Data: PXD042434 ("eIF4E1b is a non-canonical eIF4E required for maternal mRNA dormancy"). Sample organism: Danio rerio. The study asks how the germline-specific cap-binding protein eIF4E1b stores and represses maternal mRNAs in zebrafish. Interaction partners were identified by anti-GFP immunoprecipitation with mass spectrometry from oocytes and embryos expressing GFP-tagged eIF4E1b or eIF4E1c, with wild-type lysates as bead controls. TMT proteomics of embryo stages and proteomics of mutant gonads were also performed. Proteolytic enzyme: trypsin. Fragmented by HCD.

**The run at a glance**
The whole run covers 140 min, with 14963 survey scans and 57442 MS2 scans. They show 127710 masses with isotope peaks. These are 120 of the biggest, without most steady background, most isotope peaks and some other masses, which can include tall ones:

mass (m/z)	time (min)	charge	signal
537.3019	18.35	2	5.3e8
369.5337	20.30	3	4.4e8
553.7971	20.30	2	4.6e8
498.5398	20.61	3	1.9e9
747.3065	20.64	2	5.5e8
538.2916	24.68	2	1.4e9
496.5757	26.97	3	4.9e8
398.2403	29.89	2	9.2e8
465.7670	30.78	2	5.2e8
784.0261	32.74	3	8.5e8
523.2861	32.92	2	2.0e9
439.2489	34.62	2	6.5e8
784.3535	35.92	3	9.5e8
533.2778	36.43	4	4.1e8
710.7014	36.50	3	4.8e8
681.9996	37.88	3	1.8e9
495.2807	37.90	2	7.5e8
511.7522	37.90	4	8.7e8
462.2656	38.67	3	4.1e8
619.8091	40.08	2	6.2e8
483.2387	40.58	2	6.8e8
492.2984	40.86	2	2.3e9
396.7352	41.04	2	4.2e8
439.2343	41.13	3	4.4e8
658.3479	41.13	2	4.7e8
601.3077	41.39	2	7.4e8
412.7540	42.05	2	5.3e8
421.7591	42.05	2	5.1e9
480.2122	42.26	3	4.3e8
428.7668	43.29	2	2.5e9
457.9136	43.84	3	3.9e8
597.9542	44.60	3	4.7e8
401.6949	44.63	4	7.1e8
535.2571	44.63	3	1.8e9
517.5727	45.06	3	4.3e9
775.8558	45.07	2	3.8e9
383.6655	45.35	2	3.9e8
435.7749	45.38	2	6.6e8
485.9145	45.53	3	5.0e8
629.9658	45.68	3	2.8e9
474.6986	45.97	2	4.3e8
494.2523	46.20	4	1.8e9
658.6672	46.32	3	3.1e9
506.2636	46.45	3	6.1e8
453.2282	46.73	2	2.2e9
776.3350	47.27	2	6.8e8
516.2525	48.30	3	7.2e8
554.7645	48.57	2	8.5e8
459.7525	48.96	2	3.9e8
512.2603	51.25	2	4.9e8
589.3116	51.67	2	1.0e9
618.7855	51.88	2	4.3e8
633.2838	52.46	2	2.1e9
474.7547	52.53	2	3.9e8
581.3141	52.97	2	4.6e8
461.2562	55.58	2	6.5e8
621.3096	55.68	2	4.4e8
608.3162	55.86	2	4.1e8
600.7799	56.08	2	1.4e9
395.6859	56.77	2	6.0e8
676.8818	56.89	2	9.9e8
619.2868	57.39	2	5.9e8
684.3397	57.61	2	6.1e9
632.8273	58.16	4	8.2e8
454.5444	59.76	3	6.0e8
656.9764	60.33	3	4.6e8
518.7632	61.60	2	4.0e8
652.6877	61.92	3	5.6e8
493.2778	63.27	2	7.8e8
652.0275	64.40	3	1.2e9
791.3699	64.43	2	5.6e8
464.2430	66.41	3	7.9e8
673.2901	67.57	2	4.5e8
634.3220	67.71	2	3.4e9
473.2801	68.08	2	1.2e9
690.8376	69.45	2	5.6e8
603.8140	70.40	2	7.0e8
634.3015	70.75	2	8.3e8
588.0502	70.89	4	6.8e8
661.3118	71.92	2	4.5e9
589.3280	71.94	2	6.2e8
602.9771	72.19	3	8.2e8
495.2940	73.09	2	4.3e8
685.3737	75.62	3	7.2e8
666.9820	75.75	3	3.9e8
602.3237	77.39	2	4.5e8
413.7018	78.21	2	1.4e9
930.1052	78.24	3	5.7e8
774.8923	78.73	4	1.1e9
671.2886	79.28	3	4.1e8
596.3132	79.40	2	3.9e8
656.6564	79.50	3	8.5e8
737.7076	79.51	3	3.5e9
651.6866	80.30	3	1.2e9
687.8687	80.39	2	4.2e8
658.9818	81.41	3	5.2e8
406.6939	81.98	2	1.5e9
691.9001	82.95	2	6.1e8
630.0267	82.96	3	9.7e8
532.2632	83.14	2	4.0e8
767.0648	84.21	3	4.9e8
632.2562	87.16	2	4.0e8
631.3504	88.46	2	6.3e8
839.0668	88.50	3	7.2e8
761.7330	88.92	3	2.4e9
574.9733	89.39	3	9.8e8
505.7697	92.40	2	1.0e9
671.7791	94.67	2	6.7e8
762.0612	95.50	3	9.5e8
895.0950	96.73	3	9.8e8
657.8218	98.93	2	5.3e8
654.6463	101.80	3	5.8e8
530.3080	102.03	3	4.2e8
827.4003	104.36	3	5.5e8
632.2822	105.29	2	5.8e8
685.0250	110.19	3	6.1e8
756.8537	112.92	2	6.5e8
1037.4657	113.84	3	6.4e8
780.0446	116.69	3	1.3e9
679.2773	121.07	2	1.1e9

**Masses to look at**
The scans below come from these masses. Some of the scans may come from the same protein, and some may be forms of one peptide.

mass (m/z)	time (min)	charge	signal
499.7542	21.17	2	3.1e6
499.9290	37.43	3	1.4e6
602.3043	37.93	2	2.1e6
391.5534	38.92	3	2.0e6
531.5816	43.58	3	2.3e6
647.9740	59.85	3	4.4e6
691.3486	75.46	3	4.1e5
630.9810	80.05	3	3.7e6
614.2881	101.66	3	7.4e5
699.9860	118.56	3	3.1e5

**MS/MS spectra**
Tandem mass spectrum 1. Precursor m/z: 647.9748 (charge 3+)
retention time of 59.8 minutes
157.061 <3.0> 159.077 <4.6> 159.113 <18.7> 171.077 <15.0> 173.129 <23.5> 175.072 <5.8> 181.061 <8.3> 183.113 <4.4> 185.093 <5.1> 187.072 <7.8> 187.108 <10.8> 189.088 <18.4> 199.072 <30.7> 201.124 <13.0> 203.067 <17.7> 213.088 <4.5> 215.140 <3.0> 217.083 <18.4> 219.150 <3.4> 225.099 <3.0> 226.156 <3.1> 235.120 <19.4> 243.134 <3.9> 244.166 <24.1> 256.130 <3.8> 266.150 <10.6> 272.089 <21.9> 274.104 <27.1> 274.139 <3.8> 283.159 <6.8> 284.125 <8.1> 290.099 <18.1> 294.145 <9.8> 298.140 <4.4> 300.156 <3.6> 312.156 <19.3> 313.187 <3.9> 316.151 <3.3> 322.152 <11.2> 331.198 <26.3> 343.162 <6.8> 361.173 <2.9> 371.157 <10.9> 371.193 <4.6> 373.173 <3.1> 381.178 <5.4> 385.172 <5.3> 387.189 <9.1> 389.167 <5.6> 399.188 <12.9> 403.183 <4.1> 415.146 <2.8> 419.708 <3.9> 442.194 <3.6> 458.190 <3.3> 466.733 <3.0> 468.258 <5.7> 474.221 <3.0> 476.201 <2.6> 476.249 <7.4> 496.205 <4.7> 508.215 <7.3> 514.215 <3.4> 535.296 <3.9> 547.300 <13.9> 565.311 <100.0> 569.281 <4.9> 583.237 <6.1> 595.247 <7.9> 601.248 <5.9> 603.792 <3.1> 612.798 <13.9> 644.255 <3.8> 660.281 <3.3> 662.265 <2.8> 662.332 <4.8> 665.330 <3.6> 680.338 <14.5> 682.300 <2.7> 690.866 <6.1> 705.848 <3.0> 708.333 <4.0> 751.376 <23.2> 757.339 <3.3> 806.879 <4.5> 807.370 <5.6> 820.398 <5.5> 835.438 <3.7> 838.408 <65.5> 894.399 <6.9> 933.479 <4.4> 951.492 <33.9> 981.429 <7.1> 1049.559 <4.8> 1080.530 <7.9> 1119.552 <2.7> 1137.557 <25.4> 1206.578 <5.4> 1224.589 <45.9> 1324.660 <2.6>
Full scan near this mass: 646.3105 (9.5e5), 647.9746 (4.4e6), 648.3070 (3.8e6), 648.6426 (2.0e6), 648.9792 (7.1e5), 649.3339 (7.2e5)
Candidate: ESLSDSVSGELSADPHSPK
Estimated probability: 0.99
From: Programmed cell death protein 4 (pdcd4a, F1QBM2)
Interpreted peaks: 159.08 (internal-SA) | 159.11 (internal-SV-CO) | 173.13 (internal-SL-CO) | 175.07 (internal-SD-CO) | 183.11 (internal-SL-H2O) | 185.09 (internal-SP) | 187.07 (internal-GE) | 187.11 (internal-SV) | 189.09 (a2) | 199.07 (b2-H2O) | 201.12 (internal-SL) | 203.07 (internal-SD) | 213.09 (internal-DP) | 215.14 (internal-EL-CO) | 217.08 (b2) | 225.10 (internal-HS) | 226.16 (y2-H2O) | 235.12 (internal-PH) | 243.13 (internal-EL) | 244.17 (y2) | 256.13 (internal-SVS-H2O) | 272.09 (internal-SDS-H2O) | 274.10 (internal-SGE) | 274.14 (internal-SVS) | 283.16 (y5^2) | 284.13 (internal-ADP) | 290.10 (internal-SDS) | 298.14 (internal-LSD-H2O) | 300.16 (internal-GEL) | 312.16 (b3-H2O) | 313.19 (y3-H2O) | 316.15 (internal-LSD) | 322.15 (internal-PHS) | 331.20 (y3) | 371.16 (internal-SADP) | 373.17 (internal-VSGE) | 387.19 (internal-SGEL) | 389.17 (internal-SDSV) | 399.19 (b4-H2O) | 403.18 (internal-SLSD) | 419.71 (y8^2) | 468.26 (y4) | 476.25 (y9^2) | 514.22 (b5-H2O) | 547.30 (y5-H2O) | 565.31 (y5) | 569.28 (y11^2) | 601.25 (b6-H2O) | 603.79 (y12-H2O^2) | 612.80 (y12^2) | 662.33 (y13^2) | 680.34 (y6) | 705.85 (y14^2) | 751.38 (y7) | 806.88 (y16^2) | 820.40 (y8-H2O) | 838.41 (y8) | 933.48 (y9-H2O) | 951.49 (y9) | 1080.53 (y10) | 1119.55 (y11-H2O) | 1137.56 (y11) | 1206.58 (y12-H2O) | 1224.59 (y12)

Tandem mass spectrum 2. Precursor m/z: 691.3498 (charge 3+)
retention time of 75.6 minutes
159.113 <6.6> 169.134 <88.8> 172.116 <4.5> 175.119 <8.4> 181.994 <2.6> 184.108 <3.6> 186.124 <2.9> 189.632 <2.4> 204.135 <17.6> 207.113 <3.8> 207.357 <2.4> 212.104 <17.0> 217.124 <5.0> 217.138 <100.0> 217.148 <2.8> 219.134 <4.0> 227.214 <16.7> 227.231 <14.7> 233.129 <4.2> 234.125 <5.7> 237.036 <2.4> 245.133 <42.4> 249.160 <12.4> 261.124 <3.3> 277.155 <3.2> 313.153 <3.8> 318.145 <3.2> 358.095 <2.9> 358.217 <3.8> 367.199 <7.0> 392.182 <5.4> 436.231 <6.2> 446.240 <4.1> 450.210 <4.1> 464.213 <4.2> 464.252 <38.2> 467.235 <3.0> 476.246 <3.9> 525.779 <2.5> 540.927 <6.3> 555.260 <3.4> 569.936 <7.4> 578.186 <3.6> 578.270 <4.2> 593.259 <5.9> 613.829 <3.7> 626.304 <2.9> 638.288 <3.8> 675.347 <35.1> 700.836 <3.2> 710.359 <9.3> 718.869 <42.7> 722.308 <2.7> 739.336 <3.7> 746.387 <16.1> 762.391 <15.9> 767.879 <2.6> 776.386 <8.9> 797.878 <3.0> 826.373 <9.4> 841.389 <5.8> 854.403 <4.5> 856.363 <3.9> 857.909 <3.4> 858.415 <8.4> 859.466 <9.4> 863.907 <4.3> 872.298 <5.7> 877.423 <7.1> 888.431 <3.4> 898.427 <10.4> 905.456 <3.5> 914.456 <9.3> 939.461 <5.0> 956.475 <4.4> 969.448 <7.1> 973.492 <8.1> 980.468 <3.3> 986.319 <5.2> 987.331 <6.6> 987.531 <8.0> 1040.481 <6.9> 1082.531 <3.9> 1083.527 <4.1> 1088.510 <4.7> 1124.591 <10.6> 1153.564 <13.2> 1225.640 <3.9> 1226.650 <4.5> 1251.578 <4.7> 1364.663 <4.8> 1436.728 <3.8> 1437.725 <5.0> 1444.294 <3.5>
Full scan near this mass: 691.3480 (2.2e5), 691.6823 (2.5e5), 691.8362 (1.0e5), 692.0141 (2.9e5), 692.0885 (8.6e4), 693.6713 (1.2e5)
Candidate: LMLYDPNTHQLAPNPYGK
Estimated probability: 0.99
From: Receptor protein-tyrosine kinase (egfra, Q7SZF7)
Interpreted peaks: 184.11 (internal-PN-CO) | 186.12 (y2-H2O) | 204.14 (y2) | 212.10 (internal-PN) | 217.14 (a2) | 233.13 (internal-PY-CO) | 245.13 (b2) | 249.16 (internal-LY-CO) | 261.12 (internal-PY) | 277.16 (internal-LY) | 313.15 (internal-PNT) | 318.15 (internal-PYG) | 358.22 (b3) | 367.20 (y3) | 392.18 (internal-LYD) | 446.24 (y4-H2O) | 450.21 (internal-PNTH) | 464.25 (y4) | 578.27 (internal-PNTHQ) | 675.35 (y6) | 710.36 (y13-NH3^2) | 718.87 (y13^2) | 746.39 (y7) | 767.88 (y14-NH3^2) | 776.39 (y14^2) | 857.91 (y15^2) | 859.47 (y8) | 905.46 (y16-H2O^2) | 914.46 (y16^2) | 987.53 (y9) | 1124.59 (y10) | 1225.64 (y11) | 1226.65 (y11 isotope) | 1436.73 (y13) | 1437.73 (y13 isotope)

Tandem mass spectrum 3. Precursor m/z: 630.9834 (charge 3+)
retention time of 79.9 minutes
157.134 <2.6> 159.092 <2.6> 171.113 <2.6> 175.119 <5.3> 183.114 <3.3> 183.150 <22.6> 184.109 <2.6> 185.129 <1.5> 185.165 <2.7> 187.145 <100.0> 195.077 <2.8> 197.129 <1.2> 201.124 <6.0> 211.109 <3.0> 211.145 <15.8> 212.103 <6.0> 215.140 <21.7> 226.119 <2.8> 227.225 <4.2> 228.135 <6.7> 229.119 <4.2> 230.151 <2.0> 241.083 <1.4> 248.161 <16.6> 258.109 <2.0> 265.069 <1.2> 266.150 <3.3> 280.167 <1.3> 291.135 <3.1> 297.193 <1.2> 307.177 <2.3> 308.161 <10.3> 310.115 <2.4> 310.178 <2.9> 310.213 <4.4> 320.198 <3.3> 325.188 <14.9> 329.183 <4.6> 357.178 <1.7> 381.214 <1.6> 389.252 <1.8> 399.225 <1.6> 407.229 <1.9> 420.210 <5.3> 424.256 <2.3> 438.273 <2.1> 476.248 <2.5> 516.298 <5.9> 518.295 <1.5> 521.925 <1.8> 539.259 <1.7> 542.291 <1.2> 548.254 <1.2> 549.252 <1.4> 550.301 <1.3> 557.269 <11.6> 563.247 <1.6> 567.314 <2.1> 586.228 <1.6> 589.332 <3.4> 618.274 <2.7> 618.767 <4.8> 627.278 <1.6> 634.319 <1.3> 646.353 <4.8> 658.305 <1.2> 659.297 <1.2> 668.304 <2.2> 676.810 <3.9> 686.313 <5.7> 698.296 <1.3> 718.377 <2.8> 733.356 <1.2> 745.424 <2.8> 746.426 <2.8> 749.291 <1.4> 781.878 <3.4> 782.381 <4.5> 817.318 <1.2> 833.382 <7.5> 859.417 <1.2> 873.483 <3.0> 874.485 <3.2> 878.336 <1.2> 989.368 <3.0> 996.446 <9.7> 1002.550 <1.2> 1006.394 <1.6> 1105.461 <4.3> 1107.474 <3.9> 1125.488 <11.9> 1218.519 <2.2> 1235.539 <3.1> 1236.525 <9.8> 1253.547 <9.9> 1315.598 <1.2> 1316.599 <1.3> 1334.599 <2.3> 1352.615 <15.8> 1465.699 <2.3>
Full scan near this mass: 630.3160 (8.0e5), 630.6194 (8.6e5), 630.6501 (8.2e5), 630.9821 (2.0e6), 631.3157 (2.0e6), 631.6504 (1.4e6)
Candidate: TINPIVQEYFEHGDTK
Estimated probability: 0.99
From: Programmed cell death protein 4 (pdcd4a, F1QBM2)
Interpreted peaks: 183.15 (internal-PI-CO) | 184.11 (internal-NP-CO) | 187.15 (a2) | 197.13 (b2-H2O) | 211.15 (internal-PI) | 212.10 (internal-NP) | 215.14 (b2) | 228.14 (internal-IN) | 230.15 (y2-H2O) | 248.16 (y2) | 258.11 (internal-QE) | 310.12 (internal-HGD) | 310.21 (internal-PIV) | 325.19 (internal-INP) | 329.18 (b3) | 357.18 (internal-VQE) | 420.21 (y4) | 424.26 (internal-NPIV) | 438.27 (internal-INPI) | 539.26 (y5-H2O) | 557.27 (y5) | 563.25 (y9^2) | 567.31 (internal-PIVQE) | 618.27 (y10-H2O^2) | 618.77 (y10-NH3^2) | 627.28 (y10^2) | 668.30 (y6-H2O) | 676.81 (y11^2) | 686.31 (y6) | 733.36 (y12^2) | 781.88 (y13^2) | 782.38 (y13^2 isotope) | 833.38 (y7) | 996.45 (y8) | 1107.47 (y9-H2O) | 1125.49 (y9) | 1235.54 (y10-H2O) | 1236.53 (y10-NH3) | 1253.55 (y10) | 1334.60 (y11-H2O) | 1352.62 (y11) | 1465.70 (y12)

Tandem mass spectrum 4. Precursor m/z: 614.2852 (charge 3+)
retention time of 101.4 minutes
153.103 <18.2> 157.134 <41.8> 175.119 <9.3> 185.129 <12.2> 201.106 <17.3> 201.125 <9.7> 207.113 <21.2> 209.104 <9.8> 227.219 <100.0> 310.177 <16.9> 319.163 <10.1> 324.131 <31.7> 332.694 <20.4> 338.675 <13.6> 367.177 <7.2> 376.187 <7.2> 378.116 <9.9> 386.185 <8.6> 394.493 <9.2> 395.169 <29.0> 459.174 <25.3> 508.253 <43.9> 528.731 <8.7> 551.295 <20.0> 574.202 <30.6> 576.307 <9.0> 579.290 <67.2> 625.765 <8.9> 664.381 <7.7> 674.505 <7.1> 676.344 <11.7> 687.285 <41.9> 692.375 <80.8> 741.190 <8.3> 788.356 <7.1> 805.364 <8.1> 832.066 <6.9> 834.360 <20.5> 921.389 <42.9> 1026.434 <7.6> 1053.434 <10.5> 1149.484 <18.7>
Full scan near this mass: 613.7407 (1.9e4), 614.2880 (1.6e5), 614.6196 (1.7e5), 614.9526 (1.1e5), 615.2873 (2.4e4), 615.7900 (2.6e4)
Candidate: AIADHALPMSFLDC[+45.9877]YK
Estimated probability: 0.90
From: Programmed cell death protein 4 (pdcd4a, F1QBM2)
Interpreted peaks: 157.13 (a2) | 185.13 (b2) | 209.10 (internal-HA) | 310.18 (y2) | 324.13 (internal-ADH) | 376.19 (internal-FLD) | 378.12 (internal-LDC[+45.9877]) | 395.17 (internal-ADHA) | 459.17 (y3) | 508.25 (b5) | 551.30 (a6) | 574.20 (y4) | 579.29 (b6) | 664.38 (a7) | 687.29 (y5) | 692.38 (b7) | 834.36 (y6) | 921.39 (y7) | 1149.48 (y9)

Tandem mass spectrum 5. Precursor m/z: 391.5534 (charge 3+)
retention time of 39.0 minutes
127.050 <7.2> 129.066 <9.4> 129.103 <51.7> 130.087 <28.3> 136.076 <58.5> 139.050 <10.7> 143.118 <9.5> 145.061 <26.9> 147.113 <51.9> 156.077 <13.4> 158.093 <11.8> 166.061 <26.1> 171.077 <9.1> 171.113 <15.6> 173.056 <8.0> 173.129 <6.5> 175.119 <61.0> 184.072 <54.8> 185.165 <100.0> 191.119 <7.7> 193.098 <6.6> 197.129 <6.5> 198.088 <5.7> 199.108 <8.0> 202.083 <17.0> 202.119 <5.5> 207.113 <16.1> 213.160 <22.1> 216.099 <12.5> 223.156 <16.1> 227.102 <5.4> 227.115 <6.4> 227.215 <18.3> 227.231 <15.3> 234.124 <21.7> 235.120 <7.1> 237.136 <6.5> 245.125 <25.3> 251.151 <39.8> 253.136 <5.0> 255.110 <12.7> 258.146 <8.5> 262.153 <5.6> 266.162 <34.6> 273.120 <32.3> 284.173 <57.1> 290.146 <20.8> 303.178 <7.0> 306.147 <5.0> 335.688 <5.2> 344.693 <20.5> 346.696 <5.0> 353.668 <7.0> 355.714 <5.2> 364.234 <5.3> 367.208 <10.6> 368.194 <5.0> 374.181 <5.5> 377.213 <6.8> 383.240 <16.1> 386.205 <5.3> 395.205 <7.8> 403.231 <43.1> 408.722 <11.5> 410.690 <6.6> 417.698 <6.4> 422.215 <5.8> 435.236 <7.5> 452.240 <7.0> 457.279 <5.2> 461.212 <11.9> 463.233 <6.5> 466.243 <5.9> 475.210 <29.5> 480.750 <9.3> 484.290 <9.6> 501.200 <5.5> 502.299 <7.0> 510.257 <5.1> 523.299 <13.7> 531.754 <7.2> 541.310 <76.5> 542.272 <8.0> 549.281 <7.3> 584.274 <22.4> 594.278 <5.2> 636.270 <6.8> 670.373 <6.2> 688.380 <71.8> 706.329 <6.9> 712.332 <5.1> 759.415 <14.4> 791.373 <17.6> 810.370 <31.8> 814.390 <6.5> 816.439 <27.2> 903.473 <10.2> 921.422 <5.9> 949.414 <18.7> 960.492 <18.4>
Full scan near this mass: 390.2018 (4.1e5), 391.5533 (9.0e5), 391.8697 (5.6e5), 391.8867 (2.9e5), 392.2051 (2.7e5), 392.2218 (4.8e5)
Candidate: VLGSGAFGTVHK
Estimated probability: 0.99
From: Receptor protein-tyrosine kinase (egfra, Q7SZF7)
Interpreted peaks: 129.10 (y1-H2O) | 130.09 (y1-NH3) | 147.11 (y1) | 184.07 (internal-GSG-H2O) | 185.17 (a2) | 198.09 (internal-SGA-H2O) | 202.08 (internal-GSG) | 213.16 (b2) | 216.10 (internal-SGA) | 258.15 (internal-LGS) | 262.15 (y5-H2O^2) | 266.16 (y2-H2O) | 273.12 (internal-GSGA) | 284.17 (y2) | 306.15 (internal-FGT) | 335.69 (y6-H2O^2) | 344.69 (y6^2) | 383.24 (y3) | 395.21 (internal-GTVH) | 408.72 (y8^2) | 452.24 (y9^2) | 480.75 (y10^2) | 484.29 (y4) | 523.30 (y5-H2O) | 541.31 (y5) | 670.37 (y6-H2O) | 688.38 (y6) | 759.42 (y7) | 816.44 (y8) | 903.47 (y9) | 960.49 (y10)

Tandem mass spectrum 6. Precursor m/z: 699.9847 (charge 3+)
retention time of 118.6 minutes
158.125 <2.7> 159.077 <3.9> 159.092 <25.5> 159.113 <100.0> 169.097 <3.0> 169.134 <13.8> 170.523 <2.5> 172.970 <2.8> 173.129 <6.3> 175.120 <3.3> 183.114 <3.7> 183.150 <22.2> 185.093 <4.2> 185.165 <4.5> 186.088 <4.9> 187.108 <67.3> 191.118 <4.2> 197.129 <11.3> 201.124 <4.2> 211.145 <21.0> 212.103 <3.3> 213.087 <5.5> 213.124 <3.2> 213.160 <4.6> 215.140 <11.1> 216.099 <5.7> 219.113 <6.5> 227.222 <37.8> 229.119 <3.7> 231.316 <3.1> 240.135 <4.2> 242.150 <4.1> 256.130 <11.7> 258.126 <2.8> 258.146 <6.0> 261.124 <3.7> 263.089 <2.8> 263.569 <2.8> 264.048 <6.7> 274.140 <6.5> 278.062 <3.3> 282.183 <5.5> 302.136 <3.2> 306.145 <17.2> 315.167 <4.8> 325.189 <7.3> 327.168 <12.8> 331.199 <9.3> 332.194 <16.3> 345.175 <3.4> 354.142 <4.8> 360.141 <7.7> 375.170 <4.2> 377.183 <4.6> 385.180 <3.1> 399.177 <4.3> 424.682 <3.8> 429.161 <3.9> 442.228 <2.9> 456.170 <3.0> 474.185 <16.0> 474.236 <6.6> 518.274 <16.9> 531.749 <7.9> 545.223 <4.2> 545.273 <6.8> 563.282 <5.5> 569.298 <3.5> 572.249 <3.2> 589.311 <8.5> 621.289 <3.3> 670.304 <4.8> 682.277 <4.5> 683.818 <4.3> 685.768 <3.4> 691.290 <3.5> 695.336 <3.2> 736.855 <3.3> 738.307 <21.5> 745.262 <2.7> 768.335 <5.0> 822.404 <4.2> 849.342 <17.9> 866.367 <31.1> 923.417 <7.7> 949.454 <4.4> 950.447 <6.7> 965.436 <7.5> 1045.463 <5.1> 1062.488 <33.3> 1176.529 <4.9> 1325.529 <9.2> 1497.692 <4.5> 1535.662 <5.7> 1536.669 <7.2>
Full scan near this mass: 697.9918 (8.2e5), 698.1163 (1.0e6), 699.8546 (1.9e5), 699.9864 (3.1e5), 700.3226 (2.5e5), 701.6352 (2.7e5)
Candidate: SVSAFAPIC[+45.9877]NPVQC[+45.9877]AWGQK
Estimated probability: 0.90
From: S-formylglutathione hydrolase (esd, Q567K2)
Interpreted peaks: 159.08 (internal-SA) | 159.09 (immonium W) | 159.11 (a2) | 169.10 (b2-H2O) | 169.13 (internal-PV-CO) | 183.15 (internal-PI-CO) | 186.09 (internal-GQ) | 187.11 (b2) | 191.12 (internal-AF-CO) | 197.13 (internal-PV) | 211.15 (internal-PI) | 212.10 (internal-NP) | 219.11 (internal-AF) | 256.13 (b3-H2O) | 258.13 (internal-AW) | 258.15 (y2-NH3) | 263.09 (internal-IC[+45.9877]) | 264.05 (internal-C[+45.9877]N) | 274.14 (b3) | 278.06 (internal-QC[+45.9877]) | 282.18 (internal-API) | 306.15 (internal-SAF) | 315.17 (y3-NH3) | 325.19 (internal-PVQ) | 327.17 (b4-H2O) | 332.19 (y3) | 345.18 (b4) | 360.14 (internal-PIC[+45.9877]) | 377.18 (internal-SAFA) | 474.19 (internal-PIC[+45.9877]N) | 474.24 (b5-H2O) | 518.27 (y4) | 531.75 (y9^2) | 545.22 (internal-PVQC[+45.9877]A) | 545.27 (b6-H2O) | 563.28 (b6) | 589.31 (y5) | 670.30 (internal-PIC[+45.9877]NPV) | 738.31 (y6) | 768.34 (y13^2) | 849.34 (y7-NH3) | 866.37 (y7) | 965.44 (y8) | 1045.46 (y9-NH3) | 1062.49 (y9) | 1176.53 (y10) | 1325.53 (y11) | 1535.66 (y13) | 1536.67 (y13 isotope)

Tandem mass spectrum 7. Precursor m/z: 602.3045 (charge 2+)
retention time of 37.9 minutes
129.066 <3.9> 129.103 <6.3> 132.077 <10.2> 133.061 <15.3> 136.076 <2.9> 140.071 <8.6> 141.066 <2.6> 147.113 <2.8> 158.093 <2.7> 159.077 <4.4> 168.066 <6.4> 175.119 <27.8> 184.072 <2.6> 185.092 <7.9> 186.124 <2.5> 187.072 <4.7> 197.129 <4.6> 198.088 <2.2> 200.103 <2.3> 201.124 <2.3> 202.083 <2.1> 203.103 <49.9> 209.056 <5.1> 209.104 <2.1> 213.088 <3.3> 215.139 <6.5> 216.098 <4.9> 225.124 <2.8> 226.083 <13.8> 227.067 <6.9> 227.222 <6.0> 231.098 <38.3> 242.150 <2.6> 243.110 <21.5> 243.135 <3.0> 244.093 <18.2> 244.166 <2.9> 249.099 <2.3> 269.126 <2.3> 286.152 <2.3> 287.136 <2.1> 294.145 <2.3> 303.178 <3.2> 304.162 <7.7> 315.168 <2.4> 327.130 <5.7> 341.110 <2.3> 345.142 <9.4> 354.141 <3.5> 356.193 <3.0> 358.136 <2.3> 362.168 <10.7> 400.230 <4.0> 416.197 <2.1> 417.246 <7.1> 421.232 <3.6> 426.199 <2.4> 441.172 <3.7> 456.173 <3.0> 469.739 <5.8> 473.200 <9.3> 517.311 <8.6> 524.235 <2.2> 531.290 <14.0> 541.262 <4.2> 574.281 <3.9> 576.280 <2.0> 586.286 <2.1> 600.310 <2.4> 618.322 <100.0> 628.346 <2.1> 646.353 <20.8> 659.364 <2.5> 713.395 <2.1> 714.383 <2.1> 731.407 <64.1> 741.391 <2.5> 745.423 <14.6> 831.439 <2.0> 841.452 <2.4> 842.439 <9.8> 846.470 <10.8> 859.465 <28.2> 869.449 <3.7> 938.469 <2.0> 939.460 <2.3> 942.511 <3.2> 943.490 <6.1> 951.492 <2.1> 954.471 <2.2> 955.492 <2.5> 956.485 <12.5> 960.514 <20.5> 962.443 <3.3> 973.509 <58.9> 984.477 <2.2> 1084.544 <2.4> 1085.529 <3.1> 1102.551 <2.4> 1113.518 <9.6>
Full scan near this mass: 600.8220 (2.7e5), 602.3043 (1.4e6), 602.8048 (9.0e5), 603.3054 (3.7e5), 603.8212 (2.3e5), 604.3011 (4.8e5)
Candidate: TENQISNLER
Estimated probability: 0.99
From: Charged multivesicular body protein 6 (chmp6, Q503V0)
Interpreted peaks: 158.09 (y1-NH3) | 175.12 (y1) | 184.07 (internal-SN-H2O) | 201.12 (internal-IS) | 202.08 (internal-SN) | 203.10 (a2) | 213.09 (b2-H2O) | 215.14 (internal-LE-CO) | 216.10 (internal-EN-CO) | 225.12 (internal-LE-H2O) | 226.08 (internal-EN-H2O) | 231.10 (b2) | 242.15 (internal-QI) | 243.11 (internal-NQ) | 243.14 (internal-LE) | 244.09 (internal-EN) | 286.15 (y2-H2O) | 287.14 (y2-NH3) | 304.16 (y2) | 315.17 (internal-ISN) | 327.13 (b3-H2O) | 345.14 (b3) | 356.19 (internal-NQI) | 417.25 (y3) | 421.23 (y7-H2O^2) | 456.17 (b4-NH3) | 473.20 (b4) | 531.29 (y4) | 586.29 (b5) | 600.31 (y5-H2O) | 618.32 (y5) | 713.40 (y6-H2O) | 714.38 (y6-NH3) | 731.41 (y6) | 841.45 (y7-H2O) | 842.44 (y7-NH3) | 859.47 (y7) | 955.49 (y8-H2O) | 956.49 (y8-NH3) | 973.51 (y8) | 1084.54 (y9-H2O) | 1085.53 (y9-NH3) | 1102.55 (y9)

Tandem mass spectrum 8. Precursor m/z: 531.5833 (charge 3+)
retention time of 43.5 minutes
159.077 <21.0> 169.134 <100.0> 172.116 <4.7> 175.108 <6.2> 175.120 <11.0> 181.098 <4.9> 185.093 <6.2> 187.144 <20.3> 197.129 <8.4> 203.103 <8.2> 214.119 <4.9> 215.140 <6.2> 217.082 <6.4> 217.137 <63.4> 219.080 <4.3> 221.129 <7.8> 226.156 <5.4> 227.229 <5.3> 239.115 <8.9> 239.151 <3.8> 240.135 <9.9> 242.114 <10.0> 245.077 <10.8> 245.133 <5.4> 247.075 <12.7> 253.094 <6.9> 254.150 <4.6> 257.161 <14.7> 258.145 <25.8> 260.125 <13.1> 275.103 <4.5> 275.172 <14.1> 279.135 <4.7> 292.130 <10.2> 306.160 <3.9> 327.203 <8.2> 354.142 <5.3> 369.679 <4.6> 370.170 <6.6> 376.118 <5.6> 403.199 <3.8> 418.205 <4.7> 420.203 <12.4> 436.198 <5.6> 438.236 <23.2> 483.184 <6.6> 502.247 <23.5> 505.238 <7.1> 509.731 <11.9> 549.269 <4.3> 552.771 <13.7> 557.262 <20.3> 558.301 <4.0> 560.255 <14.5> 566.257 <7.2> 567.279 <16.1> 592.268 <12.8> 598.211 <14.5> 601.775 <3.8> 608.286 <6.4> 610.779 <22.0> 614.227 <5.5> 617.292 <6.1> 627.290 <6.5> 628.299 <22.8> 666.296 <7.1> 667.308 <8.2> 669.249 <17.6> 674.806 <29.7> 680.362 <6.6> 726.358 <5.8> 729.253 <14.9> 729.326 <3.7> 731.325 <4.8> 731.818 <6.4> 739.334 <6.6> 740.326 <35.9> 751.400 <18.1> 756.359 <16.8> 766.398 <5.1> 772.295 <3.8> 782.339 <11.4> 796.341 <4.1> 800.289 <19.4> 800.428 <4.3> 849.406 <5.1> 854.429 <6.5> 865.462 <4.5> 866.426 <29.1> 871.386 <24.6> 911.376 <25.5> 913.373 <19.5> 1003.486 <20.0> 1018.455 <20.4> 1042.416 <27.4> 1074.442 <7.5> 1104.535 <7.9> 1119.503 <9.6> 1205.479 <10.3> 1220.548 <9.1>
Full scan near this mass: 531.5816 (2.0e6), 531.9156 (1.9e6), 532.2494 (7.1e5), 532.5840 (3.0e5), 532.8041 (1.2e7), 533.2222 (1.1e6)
Candidate: IMDETHDAIEYQK
Estimated probability: 0.99
From: Charged multivesicular body protein 6 (chmp6, Q503V0)
Interpreted peaks: 217.14 (a2) | 245.13 (b2) | 257.16 (y2-H2O) | 258.15 (y2-NH3) | 275.17 (y2) | 354.14 (internal-THD) | 376.12 (internal-MDE) | 438.24 (y3) | 483.18 (internal-DETH) | 502.25 (y8^2) | 549.27 (y4-H2O) | 552.77 (y9^2) | 567.28 (y4) | 608.29 (y10-H2O^2) | 617.29 (y10^2) | 666.30 (y11-NH3^2) | 674.81 (y11^2) | 680.36 (y5) | 731.33 (y12-H2O^2) | 731.82 (y12-NH3^2) | 740.33 (y12^2) | 751.40 (y6) | 849.41 (y7-NH3) | 866.43 (y7) | 913.37 (b8) | 1003.49 (y8) | 1104.54 (y9)

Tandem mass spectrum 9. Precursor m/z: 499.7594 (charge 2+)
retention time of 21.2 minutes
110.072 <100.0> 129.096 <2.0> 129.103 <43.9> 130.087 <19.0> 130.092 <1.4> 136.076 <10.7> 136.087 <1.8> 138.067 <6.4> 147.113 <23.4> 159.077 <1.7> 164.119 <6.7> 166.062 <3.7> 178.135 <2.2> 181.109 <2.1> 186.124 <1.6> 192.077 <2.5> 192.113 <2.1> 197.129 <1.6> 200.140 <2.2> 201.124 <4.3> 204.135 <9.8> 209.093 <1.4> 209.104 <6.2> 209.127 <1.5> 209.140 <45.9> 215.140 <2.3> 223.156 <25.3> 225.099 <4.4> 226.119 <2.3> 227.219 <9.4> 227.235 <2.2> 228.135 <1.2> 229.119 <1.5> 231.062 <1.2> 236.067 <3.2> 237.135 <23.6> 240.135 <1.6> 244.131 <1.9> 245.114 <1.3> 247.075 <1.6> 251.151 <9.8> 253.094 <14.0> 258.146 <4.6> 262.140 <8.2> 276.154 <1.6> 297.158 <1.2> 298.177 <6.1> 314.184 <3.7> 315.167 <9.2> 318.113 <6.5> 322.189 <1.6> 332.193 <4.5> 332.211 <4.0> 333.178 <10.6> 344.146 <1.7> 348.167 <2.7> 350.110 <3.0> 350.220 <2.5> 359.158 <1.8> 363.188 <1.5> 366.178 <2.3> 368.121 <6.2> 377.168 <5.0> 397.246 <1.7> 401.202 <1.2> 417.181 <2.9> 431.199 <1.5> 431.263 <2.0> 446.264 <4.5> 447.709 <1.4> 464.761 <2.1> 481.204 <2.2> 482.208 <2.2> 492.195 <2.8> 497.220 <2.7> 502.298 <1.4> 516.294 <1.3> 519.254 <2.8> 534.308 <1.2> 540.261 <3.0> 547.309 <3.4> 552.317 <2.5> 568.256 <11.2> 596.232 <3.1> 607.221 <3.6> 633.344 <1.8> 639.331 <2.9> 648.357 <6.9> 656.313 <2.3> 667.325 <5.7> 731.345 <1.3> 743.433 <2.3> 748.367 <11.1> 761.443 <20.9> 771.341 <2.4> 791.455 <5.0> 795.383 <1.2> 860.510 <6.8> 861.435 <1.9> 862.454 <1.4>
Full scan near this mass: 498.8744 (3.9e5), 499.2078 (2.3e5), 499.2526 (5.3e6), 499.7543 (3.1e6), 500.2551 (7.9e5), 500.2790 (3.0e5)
Candidate: HIDMAVQGK
Estimated probability: 0.99
From: Enhancer of mRNA-decapping protein 3 (edc3, Q502M5)
Interpreted peaks: 110.07 (immonium H) | 129.10 (y1-H2O) | 130.09 (y1-NH3) | 147.11 (y1) | 186.12 (y2-H2O) | 204.14 (y2) | 223.16 (a2) | 251.15 (b2) | 314.18 (y3-H2O) | 315.17 (y3-NH3) | 318.11 (internal-DMA) | 332.19 (y3) | 348.17 (b3-H2O) | 366.18 (b3) | 417.18 (internal-DMAV) | 431.20 (internal-IDMA) | 431.26 (y4) | 497.22 (b4) | 502.30 (y5) | 540.26 (a5) | 568.26 (b5) | 633.34 (y6) | 639.33 (a6) | 667.33 (b6) | 731.35 (y7-NH3) | 748.37 (y7) | 795.38 (b7)

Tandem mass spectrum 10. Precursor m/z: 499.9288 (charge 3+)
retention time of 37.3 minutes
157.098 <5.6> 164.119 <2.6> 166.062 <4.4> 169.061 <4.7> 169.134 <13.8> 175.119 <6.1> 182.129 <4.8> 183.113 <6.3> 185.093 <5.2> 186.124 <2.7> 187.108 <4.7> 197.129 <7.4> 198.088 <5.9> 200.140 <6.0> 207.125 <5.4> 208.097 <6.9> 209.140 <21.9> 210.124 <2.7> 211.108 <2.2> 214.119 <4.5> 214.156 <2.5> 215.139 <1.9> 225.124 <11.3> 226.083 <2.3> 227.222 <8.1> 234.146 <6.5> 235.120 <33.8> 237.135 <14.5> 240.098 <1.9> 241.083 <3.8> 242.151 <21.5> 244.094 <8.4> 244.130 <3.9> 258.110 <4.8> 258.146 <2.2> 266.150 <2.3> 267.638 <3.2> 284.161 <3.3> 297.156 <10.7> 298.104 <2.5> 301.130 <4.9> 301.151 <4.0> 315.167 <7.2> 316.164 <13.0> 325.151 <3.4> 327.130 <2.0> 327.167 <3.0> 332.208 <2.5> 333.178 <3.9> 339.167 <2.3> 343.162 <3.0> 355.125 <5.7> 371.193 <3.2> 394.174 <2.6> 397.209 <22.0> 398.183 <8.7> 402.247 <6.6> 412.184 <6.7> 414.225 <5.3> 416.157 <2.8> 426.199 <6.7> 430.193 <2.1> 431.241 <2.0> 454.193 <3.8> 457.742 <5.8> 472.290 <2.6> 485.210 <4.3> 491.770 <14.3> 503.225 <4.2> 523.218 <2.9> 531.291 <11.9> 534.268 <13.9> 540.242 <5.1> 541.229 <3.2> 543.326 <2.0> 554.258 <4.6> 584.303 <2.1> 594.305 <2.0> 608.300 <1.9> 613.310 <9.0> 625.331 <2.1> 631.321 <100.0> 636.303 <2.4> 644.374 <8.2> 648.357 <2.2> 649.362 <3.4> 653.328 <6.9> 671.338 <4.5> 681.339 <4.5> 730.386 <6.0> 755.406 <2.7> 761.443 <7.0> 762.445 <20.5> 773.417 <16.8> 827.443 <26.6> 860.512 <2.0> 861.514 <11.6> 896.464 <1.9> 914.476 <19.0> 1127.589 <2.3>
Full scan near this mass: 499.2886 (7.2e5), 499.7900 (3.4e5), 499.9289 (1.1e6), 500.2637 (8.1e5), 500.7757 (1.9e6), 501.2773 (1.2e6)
Candidate: LQEGGVSPVPHYSK
Estimated probability: 0.99
From: Enhancer of mRNA-decapping protein 3 (edc3, Q502M5)
Interpreted peaks: 214.12 (internal-GGV) | 214.16 (a2) | 225.12 (b2-NH3) | 226.08 (internal-EGG-H2O) | 234.15 (y2) | 242.15 (b2) | 244.09 (internal-EGG) | 244.13 (internal-GVS) | 266.15 (internal-VSP-H2O) | 267.64 (y4^2) | 284.16 (internal-VSP) | 301.15 (internal-GGVS) | 316.16 (y5^2) | 343.16 (internal-EGGV) | 371.19 (b3) | 397.21 (y3) | 398.18 (internal-PHY) | 414.23 (y7^2) | 431.24 (internal-PVPH) | 457.74 (y8^2) | 534.27 (y4) | 584.30 (b6) | 594.31 (internal-PVPHY) | 613.31 (y5-H2O) | 631.32 (y5) | 653.33 (b7-H2O) | 671.34 (b7) | 681.34 (internal-PVPHYS) | 730.39 (y6) | 827.44 (y7) | 896.46 (y8-H2O) | 914.48 (y8) | 1127.59 (y11)
Looks chimeric with: QVEIEGAVR (2+), giving 175.12 (y1) | 402.25 (y4) | 531.29 (y5) | 644.37 (y6) | 773.42 (y7)

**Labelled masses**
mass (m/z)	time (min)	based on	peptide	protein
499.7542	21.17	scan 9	HIDMAVQGK	edc3
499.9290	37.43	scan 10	LQEGGVSPVPHYSK	edc3
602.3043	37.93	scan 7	TENQISNLER	chmp6
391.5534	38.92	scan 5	VLGSGAFGTVHK	egfra
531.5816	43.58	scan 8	IMDETHDAIEYQK	chmp6
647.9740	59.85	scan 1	ESLSDSVSGELSADPHSPK	pdcd4a
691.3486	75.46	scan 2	LMLYDPNTHQLAPNPYGK	egfra
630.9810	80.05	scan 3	TINPIVQEYFEHGDTK	pdcd4a
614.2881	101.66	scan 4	AIADHALPMSFLDC[+45.9877]YK	pdcd4a
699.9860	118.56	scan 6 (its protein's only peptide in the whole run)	SVSAFAPIC[+45.9877]NPVQC[+45.9877]AWGQK	esd (rests on one peptide)

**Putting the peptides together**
- Scans 1, 3 and 4: 3 peptides of Programmed cell death protein 4 (pdcd4a, F1QBM2). These scans cover residues 76-94, 168-183 and 269-284 of its 467 residues.
- Scans 2 and 5: 2 peptides of Receptor protein-tyrosine kinase (egfra, Q7SZF7). These scans cover residues 265-282 and 716-727 of its 1191 residues.
- Scans 7 and 8: 2 peptides of Charged multivesicular body protein 6 (chmp6, Q503V0). These scans cover residues 77-86 and 126-138 of its 206 residues.
- Scans 9 and 10: 2 peptides of Enhancer of mRNA-decapping protein 3 (edc3, Q502M5). These scans cover residues 122-135 and 141-149 of its 507 residues.